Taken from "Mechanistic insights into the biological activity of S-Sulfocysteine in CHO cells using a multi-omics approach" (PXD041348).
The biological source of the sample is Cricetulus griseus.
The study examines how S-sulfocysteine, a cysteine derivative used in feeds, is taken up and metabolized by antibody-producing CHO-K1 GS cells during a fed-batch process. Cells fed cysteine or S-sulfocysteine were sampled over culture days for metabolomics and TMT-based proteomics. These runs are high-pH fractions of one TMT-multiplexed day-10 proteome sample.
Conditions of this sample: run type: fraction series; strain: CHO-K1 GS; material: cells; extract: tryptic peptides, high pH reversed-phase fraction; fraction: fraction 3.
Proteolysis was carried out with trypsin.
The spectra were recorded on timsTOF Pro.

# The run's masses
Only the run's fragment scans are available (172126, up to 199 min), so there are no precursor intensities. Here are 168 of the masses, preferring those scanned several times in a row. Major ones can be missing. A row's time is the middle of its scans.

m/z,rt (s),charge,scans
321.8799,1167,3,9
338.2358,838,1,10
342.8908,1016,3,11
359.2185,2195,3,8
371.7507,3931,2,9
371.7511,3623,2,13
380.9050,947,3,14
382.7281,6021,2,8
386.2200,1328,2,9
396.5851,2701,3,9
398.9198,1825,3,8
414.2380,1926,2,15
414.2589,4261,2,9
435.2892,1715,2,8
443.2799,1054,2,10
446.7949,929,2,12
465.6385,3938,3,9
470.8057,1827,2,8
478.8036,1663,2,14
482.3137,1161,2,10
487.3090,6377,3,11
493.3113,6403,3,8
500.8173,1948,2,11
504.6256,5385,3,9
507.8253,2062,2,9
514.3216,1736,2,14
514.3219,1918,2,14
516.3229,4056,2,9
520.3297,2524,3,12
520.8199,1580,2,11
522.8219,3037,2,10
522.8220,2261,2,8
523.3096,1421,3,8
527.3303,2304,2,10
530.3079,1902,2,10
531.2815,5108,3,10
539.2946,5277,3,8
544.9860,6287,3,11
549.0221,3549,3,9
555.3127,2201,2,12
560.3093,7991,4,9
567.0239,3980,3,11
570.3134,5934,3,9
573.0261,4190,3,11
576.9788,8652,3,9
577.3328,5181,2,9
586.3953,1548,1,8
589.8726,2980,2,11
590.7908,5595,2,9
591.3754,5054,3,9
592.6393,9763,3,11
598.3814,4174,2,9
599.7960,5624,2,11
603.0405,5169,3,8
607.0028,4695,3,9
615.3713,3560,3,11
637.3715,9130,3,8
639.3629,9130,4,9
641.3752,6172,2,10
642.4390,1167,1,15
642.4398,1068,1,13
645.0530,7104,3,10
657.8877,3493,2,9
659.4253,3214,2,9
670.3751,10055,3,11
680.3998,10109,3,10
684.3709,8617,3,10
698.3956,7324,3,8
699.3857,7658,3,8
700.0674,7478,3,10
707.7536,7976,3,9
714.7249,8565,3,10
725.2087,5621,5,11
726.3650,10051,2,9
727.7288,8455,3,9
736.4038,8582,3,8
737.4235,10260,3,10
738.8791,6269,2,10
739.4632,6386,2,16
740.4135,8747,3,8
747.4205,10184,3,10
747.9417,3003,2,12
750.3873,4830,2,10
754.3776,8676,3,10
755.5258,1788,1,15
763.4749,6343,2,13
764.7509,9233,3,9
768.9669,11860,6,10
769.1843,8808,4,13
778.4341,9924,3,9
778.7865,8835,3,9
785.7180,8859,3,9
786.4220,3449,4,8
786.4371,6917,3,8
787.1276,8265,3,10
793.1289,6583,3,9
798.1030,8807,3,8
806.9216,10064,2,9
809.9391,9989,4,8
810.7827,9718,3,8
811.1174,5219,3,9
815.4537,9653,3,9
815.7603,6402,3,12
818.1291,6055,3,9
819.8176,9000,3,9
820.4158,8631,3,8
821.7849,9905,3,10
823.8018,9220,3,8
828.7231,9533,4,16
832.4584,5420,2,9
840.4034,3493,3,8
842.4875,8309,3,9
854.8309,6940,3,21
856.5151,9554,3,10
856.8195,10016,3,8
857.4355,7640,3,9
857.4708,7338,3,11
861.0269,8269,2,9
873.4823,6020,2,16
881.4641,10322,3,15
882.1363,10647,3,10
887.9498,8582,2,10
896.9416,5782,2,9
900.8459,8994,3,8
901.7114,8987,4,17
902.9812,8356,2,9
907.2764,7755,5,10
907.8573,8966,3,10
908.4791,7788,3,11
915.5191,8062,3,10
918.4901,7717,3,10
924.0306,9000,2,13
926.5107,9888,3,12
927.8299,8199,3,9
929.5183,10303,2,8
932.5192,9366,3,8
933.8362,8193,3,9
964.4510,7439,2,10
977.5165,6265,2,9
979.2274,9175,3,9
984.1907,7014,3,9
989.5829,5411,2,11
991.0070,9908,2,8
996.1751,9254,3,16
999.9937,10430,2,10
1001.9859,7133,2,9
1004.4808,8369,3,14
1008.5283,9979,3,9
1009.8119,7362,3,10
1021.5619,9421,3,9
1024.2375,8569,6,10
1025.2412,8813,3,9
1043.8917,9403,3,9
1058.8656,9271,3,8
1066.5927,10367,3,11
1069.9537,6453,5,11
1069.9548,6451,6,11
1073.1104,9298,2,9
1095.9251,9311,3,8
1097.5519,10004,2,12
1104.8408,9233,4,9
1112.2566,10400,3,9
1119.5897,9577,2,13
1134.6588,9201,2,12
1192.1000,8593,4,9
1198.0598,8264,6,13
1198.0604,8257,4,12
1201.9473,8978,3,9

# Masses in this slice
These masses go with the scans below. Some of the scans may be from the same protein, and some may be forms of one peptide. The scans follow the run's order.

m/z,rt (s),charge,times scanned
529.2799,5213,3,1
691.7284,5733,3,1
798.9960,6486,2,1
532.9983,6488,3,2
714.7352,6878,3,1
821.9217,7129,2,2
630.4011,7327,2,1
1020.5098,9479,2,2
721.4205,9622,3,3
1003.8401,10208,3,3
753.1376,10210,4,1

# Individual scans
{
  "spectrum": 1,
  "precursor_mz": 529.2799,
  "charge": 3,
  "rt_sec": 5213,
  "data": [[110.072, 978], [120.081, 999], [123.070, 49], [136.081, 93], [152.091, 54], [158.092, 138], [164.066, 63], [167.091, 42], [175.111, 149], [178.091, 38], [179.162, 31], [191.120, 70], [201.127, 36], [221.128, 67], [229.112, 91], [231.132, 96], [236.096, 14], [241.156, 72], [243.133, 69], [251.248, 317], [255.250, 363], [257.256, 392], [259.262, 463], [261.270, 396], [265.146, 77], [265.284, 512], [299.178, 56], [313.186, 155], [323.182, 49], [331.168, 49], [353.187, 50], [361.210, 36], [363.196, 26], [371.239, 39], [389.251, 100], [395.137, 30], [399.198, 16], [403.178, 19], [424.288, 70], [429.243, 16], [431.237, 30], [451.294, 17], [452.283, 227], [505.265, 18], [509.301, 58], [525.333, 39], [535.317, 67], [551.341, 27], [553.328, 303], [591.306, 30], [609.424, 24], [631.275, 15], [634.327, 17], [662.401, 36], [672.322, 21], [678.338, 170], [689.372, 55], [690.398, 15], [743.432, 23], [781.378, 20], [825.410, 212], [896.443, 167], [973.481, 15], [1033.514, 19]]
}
Peptide call: [+304.2071]-FTHAFSSDLTR - high, 99%
From: Fructose-2,6-bisphosphatase TIGAR (Tigar, G3GUK0)
Fragment matches:
ion	m/z
immonium F	120.081
immonium H	110.072
b2	553.328
b1	452.283
y7	825.410
y6	678.338
y8	896.443
y1-NH3	158.092
y3	389.251
a1	424.288
b2-H2O	535.317
a2	525.333
y3-H2O	371.239
a3	662.401
y5	591.306
y9	1033.514
b3	690.398

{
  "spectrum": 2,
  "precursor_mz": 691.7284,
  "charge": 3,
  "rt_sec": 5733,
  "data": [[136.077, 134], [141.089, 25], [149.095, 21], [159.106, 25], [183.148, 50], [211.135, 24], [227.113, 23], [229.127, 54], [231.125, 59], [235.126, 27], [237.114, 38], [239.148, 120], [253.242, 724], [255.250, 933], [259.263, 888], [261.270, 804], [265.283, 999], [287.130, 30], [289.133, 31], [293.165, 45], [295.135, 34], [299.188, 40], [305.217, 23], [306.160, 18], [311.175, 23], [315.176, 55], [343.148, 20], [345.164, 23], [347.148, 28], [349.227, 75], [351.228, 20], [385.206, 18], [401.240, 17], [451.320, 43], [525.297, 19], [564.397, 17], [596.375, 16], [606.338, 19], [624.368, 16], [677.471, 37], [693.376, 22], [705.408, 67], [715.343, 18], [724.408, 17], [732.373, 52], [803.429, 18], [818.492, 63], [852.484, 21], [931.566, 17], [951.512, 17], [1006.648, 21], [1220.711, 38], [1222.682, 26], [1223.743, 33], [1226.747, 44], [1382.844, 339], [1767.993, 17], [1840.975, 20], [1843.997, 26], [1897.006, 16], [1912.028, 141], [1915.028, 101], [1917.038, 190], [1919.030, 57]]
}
Peptide call: [+304.2071]-YGVVEGK[+304.2071]PLSEMR - fairly high, 90%
From: Fructose-2,6-bisphosphatase TIGAR (Tigar, G3GUK0)
Fragment matches:
ion	m/z
immonium Y	136.077
y6	732.373
y2-NH3	289.133
intact tag	305.217
b5	852.484
b2	525.297
y6-NH3	715.343
y2	306.160
b11	1767.993
a3	596.375
b3	624.368

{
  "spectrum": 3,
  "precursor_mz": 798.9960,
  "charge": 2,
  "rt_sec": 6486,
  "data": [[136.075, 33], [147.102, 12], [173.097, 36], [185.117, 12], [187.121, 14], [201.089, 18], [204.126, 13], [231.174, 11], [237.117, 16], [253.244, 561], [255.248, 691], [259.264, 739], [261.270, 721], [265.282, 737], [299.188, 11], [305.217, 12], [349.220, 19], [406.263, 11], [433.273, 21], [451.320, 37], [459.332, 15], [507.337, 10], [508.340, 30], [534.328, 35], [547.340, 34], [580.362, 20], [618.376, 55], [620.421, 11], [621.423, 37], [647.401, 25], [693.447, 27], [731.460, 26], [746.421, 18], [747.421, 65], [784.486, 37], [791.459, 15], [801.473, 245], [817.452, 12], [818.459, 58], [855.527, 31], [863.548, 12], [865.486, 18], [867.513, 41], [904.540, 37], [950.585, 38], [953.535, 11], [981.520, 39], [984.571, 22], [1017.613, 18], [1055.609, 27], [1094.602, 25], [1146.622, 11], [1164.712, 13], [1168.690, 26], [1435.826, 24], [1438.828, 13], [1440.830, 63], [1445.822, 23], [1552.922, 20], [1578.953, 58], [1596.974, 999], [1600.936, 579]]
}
Peptide call: [+304.2071]-QTISGILEK[+304.2071] - fairly high, 90%
From: Fructose-2,6-bisphosphatase TIGAR (Tigar, G3GUK0)
Fragment matches:
ion	m/z
precursor	1596.974
y6	950.585
y1	451.320
b6	904.540
y3	693.447
b3	647.401
b1	433.273
y2	580.362
b5	791.459
y8	1164.712
y5	863.548
intact tag	305.217

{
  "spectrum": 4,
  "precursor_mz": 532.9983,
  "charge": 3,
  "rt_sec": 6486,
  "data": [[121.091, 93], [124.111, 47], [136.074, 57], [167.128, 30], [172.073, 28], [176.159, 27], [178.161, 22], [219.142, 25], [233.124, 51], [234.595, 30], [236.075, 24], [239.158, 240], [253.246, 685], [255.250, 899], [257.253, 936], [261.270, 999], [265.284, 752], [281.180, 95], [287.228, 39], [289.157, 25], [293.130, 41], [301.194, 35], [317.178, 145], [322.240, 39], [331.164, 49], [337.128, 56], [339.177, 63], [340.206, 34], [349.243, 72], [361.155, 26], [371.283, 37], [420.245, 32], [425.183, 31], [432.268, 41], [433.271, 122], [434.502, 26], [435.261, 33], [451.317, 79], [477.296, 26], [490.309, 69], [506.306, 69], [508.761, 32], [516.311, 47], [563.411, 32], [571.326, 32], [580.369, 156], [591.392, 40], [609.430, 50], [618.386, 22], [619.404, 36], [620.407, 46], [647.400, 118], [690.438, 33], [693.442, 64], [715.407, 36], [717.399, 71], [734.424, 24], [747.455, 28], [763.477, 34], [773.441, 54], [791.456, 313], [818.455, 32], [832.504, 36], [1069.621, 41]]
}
The same neutral mass as scan 3, at another charge and at about the same time. Recurring here: scan 3's b1, b3, b5, y1 and y3.
Peptide call: [+304.2071]-QTISGILEK[+304.2071] - fairly high, 90%
From: Fructose-2,6-bisphosphatase TIGAR (Tigar, G3GUK0)
Fragment matches:
ion	m/z
b5	791.456
b1	433.271
b3	647.400
y1	451.317
b4-NH3	717.399
y3	693.442
b5-H2O	773.441
b2-H2O	516.311
a3	619.404
b4	734.424

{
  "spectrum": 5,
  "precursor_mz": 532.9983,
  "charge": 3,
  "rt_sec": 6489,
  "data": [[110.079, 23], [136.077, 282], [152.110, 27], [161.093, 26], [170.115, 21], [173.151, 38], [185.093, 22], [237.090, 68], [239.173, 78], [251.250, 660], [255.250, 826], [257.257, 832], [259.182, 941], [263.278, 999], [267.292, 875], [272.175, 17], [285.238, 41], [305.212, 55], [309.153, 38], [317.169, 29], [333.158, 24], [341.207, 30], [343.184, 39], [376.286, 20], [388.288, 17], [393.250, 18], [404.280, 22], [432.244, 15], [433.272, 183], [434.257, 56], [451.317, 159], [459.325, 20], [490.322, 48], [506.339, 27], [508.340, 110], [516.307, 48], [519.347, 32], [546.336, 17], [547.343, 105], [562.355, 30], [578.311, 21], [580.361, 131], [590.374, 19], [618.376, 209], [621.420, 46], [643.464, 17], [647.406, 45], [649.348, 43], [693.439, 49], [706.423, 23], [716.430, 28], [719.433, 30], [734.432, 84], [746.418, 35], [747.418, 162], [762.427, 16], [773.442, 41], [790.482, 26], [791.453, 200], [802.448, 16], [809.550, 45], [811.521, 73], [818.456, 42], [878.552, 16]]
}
The same precursor as scan 4 and at about the same time. The peaks in common include scan 4's b1, b3, b4, b5, y1 and y3.
Peptide call: [+304.2071]-QTISGILEK[+304.2071] - fairly high, 90%
From: Fructose-2,6-bisphosphatase TIGAR (Tigar, G3GUK0)
Fragment matches:
ion	m/z
b5	791.453
b1	433.272
y1	451.317
y2	580.361
b4	734.432
intact tag	305.212
y3	693.439
b2-H2O	516.307
b3	647.406
b5-H2O	773.442
y2-H2O	562.355
b4-H2O	716.430

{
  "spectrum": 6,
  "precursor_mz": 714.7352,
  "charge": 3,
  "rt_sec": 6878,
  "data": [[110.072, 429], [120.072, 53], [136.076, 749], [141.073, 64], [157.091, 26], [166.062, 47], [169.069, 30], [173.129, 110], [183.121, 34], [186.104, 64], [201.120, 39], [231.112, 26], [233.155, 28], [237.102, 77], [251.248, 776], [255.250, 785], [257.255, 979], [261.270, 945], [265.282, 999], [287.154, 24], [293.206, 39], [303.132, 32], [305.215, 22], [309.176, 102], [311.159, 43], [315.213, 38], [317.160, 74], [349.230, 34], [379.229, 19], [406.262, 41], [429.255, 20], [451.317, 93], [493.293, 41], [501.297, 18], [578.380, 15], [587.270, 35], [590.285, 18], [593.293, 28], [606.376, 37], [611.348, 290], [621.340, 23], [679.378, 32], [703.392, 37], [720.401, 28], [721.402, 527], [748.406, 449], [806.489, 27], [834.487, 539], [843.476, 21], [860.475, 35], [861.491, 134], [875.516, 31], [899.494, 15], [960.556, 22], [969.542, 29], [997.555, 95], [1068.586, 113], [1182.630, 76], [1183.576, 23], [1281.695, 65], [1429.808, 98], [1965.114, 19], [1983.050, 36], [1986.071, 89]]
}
Peptide call: [+304.2071]-TSLDLYANVIHC[+57.0215]K[+304.2071] - high, 99%
From: Isocitrate dehydrogenase [NAD] subunit, mitochondrial (Idh3g, A0A8C2LZK8)
Fragment matches:
ion	m/z
immonium Y	136.076
b5	834.487
b4	721.402
y3	748.406
immonium H	110.072
y2	611.348
y4	861.491
b7	1068.586
b6	997.555
y1	451.317
b8	1182.630
b9	1281.695
b1	406.262
b2	493.293
b4-H2O	703.392
b3	606.376
a5	806.489
y5	960.556
intact tag	305.215
y4-H2O	843.476
a3	578.380

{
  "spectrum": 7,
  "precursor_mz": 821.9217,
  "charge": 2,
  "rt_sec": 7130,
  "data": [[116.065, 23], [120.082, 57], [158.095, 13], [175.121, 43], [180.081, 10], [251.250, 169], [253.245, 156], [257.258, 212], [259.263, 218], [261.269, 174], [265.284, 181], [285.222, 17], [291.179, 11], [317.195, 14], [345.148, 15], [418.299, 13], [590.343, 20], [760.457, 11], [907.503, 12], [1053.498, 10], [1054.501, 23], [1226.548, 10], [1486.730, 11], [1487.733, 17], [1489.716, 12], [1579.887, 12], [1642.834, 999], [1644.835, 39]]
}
Peptide call: [+304.2071]-LGDGLFLQC[+57.0215]C[+57.0215]R - fairly high, 90%
From: Isocitrate dehydrogenase [NAD] subunit, mitochondrial (Idh3g, A0A8C2LZK8)
Fragment matches:
ion	m/z
precursor	1642.834
immonium F	120.082
y1	175.121
b3	590.343
y1-NH3	158.095
b1	418.299
b6	907.503
b5	760.457
y8	1053.498

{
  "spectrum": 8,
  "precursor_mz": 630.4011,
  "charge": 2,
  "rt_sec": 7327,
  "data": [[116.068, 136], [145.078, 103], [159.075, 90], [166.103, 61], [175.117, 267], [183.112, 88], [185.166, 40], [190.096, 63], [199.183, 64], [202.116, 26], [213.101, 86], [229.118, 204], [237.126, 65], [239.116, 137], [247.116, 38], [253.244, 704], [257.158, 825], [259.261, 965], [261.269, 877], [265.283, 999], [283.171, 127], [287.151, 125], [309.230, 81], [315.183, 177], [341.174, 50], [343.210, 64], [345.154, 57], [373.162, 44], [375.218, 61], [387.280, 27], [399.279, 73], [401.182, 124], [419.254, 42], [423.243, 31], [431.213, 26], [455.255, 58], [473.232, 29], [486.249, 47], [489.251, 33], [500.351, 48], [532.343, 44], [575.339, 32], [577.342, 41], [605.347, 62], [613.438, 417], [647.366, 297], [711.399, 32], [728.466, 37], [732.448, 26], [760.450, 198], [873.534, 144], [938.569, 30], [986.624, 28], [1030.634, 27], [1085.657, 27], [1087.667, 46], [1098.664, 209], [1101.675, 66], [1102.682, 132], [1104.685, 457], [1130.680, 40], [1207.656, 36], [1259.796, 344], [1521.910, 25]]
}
Peptide call: [+304.2071]-NIDILIVR - high, 99%
From: Isocitrate dehydrogenase [NAD] subunit, mitochondrial (Idh3g, A0A8C2LZK8)
Fragment matches:
ion	m/z
y2-NH3	257.158
y5	613.438
precursor	1259.796
b3	647.366
y1	175.117
b4	760.450
b5	873.534
y4	500.351
b2	532.343
b1	419.254
y6	728.466
b6	986.624

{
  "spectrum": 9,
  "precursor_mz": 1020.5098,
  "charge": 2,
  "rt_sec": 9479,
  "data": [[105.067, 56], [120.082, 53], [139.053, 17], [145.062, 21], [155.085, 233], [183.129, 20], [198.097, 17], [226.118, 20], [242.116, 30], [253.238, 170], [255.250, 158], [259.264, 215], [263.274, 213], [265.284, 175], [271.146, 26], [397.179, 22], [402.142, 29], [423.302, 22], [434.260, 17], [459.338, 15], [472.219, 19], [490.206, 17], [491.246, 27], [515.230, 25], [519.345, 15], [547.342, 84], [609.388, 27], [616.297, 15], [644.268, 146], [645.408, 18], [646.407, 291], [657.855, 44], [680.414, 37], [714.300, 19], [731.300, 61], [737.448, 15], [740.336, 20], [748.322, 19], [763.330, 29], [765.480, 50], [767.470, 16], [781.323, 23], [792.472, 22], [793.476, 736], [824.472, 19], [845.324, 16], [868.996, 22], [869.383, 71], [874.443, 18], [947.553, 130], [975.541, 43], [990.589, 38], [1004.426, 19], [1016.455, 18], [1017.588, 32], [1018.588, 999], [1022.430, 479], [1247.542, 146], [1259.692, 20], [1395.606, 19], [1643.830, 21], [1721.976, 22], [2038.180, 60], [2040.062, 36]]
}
Peptide call: [+304.2071]-EIVFPGAPGSC[+57.0215]LESC[+57.0215]L - fairly high, 90%
From: Fructose-2,6-bisphosphatase TIGAR (Tigar, G3GUK0)
Fragment matches:
ion	m/z
b7	1018.588
b4	793.476
y9	1022.430
b3	646.407
int(PGSC[+57.0215]LE)	644.268
y12	1247.542
b6	947.553
b2	547.342
immonium F	120.082
a4	765.480
a7	990.589
int(PGS)	242.116
int(PGSC[+57.0215])	402.142
int(PGSC[+57.0215]L)	515.230
y6	781.323
int(GS)	145.062
b13-H2O	1643.830
int(PGA)	226.118
b10	1259.692
y9-H2O	1004.426
b1	434.260
a2	519.345

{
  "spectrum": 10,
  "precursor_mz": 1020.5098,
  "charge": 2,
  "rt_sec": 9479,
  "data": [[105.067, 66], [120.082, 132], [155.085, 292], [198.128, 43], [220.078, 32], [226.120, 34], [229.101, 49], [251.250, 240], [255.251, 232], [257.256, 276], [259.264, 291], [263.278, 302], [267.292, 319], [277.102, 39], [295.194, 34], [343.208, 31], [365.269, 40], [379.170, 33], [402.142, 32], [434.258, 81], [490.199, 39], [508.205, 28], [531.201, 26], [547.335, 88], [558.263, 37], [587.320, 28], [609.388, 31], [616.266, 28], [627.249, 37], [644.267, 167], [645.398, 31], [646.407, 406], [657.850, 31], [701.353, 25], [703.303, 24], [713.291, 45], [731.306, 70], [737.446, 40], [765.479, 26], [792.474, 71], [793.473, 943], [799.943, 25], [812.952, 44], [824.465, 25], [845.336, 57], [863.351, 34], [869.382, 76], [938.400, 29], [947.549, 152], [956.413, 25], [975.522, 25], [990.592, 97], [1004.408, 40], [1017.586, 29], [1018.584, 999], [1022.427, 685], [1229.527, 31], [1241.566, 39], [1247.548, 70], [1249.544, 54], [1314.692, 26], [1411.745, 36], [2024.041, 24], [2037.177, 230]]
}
Same precursor as scan 9 and at about the same time. Recurring here: scan 9's b1, b2, b3, b4, b6, b7, y9 and y12.
Peptide call: [+304.2071]-EIVFPGAPGSC[+57.0215]LESC[+57.0215]L - high, 99%
From: Fructose-2,6-bisphosphatase TIGAR (Tigar, G3GUK0)
Fragment matches:
ion	m/z
b7	1018.584
b4	793.473
y9	1022.427
b3	646.407
int(PGSC[+57.0215]LE)	644.267
b6	947.549
immonium F	120.082
a7	990.592
b2	547.335
b1	434.258
y12	1247.548
y9-H2O	1004.408
y4-H2O	490.199
int(PGA)	226.120
y3	379.170
int(PGSC[+57.0215])	402.142
y12-H2O	1229.527
y4	508.205
a4	765.479

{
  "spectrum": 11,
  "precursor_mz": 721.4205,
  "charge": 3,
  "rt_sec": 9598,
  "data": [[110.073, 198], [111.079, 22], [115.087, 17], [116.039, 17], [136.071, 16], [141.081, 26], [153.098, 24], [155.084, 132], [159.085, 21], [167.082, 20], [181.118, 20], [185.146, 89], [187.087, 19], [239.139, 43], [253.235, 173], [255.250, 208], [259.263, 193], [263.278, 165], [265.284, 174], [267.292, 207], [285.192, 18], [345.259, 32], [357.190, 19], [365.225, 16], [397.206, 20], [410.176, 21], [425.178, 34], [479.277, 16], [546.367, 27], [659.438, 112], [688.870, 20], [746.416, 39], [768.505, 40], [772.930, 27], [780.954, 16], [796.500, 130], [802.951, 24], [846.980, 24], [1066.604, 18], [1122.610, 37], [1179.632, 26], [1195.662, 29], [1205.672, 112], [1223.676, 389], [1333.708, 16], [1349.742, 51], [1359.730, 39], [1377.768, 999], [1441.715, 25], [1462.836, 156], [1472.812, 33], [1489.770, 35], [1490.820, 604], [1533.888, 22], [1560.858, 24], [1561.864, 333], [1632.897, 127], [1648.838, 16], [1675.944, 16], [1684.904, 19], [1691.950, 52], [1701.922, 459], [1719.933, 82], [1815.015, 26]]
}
Peptide call: [+304.2071]-LQLHPDGGTPGLAASILVV - high, 99%
From: Fructose-2,6-bisphosphatase TIGAR (Tigar, G3GUK0)
Fragment matches:
ion	m/z
b11	1377.768
b12	1490.820
b15-H2O	1701.922
b9	1223.676
b13	1561.864
immonium H	110.073
a12	1462.836
b4	796.500
b14	1632.897
b3	659.438
b9-H2O	1205.672
b15	1719.933
a11	1349.742
a4	768.505
b11-H2O	1359.730
b8	1122.610
b12-H2O	1472.812
b2	546.367
b13-NH3++	772.930
b16-H2O	1815.015

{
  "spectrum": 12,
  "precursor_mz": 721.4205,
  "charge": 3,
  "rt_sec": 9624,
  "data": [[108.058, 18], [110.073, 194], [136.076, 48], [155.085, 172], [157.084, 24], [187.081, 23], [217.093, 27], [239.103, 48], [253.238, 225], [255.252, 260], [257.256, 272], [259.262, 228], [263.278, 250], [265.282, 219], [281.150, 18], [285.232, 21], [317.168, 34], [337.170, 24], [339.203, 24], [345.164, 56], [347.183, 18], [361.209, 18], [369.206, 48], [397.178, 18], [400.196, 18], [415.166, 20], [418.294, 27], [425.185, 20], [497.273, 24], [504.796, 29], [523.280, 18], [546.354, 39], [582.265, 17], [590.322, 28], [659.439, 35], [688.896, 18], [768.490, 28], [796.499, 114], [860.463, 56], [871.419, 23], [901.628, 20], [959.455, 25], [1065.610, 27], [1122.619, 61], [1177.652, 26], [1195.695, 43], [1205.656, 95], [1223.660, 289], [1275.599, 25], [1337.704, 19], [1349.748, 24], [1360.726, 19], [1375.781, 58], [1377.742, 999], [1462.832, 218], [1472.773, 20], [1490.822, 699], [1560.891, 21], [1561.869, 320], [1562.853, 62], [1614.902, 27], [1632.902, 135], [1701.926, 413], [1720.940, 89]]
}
The same precursor as scan 11 and at about the same time. Shared peaks include that scan's b3, b4, b8, b9, b11, b12, b13 and b14.
Peptide call: [+304.2071]-LQLHPDGGTPGLAASILVV - high, 99%
From: Fructose-2,6-bisphosphatase TIGAR (Tigar, G3GUK0)
Fragment matches:
ion	m/z
b11	1377.742
b12	1490.822
b15-H2O	1701.926
b13	1561.869
b9	1223.660
a12	1462.832
immonium H	110.073
b14	1632.902
b4	796.499
b9-H2O	1205.656
b8	1122.619
b15++	860.463
b2	546.354
b3	659.439
b6++	504.796
b7	1065.610
b14-H2O	1614.902
b1	418.294
int(PGLAAS)	497.273
int(PGLA)	339.203
a11	1349.748
b11-NH3	1360.726

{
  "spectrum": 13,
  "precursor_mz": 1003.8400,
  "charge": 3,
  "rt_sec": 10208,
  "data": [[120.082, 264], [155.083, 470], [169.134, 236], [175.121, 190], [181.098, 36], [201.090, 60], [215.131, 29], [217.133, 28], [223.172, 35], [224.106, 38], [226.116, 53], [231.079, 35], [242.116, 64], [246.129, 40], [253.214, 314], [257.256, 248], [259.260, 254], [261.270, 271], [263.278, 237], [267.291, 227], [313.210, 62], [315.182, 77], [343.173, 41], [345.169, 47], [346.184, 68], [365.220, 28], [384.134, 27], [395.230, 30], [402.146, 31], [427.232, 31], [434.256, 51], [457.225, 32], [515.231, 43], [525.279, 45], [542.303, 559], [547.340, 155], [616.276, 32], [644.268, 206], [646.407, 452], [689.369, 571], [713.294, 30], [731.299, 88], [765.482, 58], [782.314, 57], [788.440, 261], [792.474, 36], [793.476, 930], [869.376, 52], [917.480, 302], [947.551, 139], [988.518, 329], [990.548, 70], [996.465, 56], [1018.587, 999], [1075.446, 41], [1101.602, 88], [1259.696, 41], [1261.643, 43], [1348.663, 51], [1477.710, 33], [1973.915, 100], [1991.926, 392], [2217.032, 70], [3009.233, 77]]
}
Compared with scan 9, the neutral mass is about 969.49 Da heavier. Recurring here: scan 9's b1, b2, b3, b4, b6, b7 and b10. Moved by the same mass: that scan's y9 to 1991.926 (y18 here), y12 to 2217.032 (y21 here).
Peptide call: [+304.2071]-EIVFPGAPGSC[+57.0215]LESC[+57.0215]LAEVFPVGNR - high, 99%
From: Fructose-2,6-bisphosphatase TIGAR (Tigar, G3GUK0)
Fragment matches:
ion	m/z
b7	1018.587
b4	793.476
y6	689.369
y5	542.303
int(PG)	155.083
b3	646.407
y18	1991.926
y9	988.518
y8	917.480
immonium F	120.082
y7	788.440
int(PGSC[+57.0215]LE)	644.268
y1	175.121
b2	547.340
b6	947.551
y18-H2O	1973.915
y10	1101.602
y21	2217.032
y3	346.184
a4	765.482
y18++	996.465
int(PGA)	226.116
b1	434.256
y12	1348.663
y5-NH3	525.279
int(PGSC[+57.0215]L)	515.231
y11	1261.643
b10	1259.696
y13	1477.710
int(PGSC[+57.0215])	402.146

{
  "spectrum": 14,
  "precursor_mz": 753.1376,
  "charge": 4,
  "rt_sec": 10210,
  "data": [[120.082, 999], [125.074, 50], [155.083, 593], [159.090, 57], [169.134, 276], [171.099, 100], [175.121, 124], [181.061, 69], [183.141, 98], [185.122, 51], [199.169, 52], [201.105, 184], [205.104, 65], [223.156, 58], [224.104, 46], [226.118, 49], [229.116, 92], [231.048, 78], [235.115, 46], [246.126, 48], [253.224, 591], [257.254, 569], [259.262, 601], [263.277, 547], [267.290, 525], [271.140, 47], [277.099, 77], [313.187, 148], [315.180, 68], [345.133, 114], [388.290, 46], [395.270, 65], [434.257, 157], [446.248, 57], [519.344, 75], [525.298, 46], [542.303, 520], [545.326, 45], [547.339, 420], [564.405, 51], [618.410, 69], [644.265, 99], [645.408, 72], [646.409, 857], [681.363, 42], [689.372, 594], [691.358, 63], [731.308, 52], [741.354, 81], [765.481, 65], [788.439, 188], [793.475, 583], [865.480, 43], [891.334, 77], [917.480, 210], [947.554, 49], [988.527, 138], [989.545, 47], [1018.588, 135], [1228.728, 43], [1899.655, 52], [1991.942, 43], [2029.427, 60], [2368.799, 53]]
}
The same neutral mass as scan 13, at another charge and at about the same time. Recurring here: that scan's b7, y1, y5, y6, y7, y8, y9 and y18.
Peptide call: [+304.2071]-EIVFPGAPGSC[+57.0215]LESC[+57.0215]LAEVFPVGNR - high, 99%
From: Fructose-2,6-bisphosphatase TIGAR (Tigar, G3GUK0)
Fragment matches:
ion	m/z
immonium F	120.082
b3	646.409
y6	689.372
int(PG)	155.083
b4	793.475
y5	542.303
b2	547.339
y8	917.480
y7	788.439
b1	434.257
y9	988.527
b7	1018.588
y1	175.121
int(EV)	229.116
a2	519.344
a3	618.410
a4	765.481
b6	947.554
int(PGA)	226.118
int(VGN)	271.140
y18	1991.942

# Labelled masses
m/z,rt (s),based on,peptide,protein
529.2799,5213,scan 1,[+304.2071]-FTHAFSSDLTR,Tigar
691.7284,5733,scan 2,[+304.2071]-YGVVEGK[+304.2071]PLSEMR,Tigar
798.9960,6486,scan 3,[+304.2071]-QTISGILEK[+304.2071],Tigar
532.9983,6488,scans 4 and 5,[+304.2071]-QTISGILEK[+304.2071],Tigar
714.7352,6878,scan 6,[+304.2071]-TSLDLYANVIHC[+57.0215]K[+304.2071],Idh3g
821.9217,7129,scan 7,[+304.2071]-LGDGLFLQC[+57.0215]C[+57.0215]R,Idh3g
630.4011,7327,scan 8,[+304.2071]-NIDILIVR,Idh3g
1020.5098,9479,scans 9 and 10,[+304.2071]-EIVFPGAPGSC[+57.0215]LESC[+57.0215]L,Tigar
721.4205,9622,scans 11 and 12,[+304.2071]-LQLHPDGGTPGLAASILVV,Tigar
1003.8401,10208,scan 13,[+304.2071]-EIVFPGAPGSC[+57.0215]LESC[+57.0215]LAEVFPVGNR,Tigar
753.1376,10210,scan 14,[+304.2071]-EIVFPGAPGSC[+57.0215]LESC[+57.0215]LAEVFPVGNR,Tigar

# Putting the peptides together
- Scans 1, 2, 3, 4, 5, 9, 10, 11, 12, 13 and 14: 6 peptides of Fructose-2,6-bisphosphatase TIGAR (Tigar, G3GUK0). These scans cover residues 51-61, 64-72, 92-104 and 151-194 of its 266 residues.
- Scans 6, 7 and 8: 3 peptides of Isocitrate dehydrogenase [NAD] subunit, mitochondrial (Idh3g, A0A8C2LZK8). These scans cover residues 137-149, 160-167 and 227-237 of its 393 residues.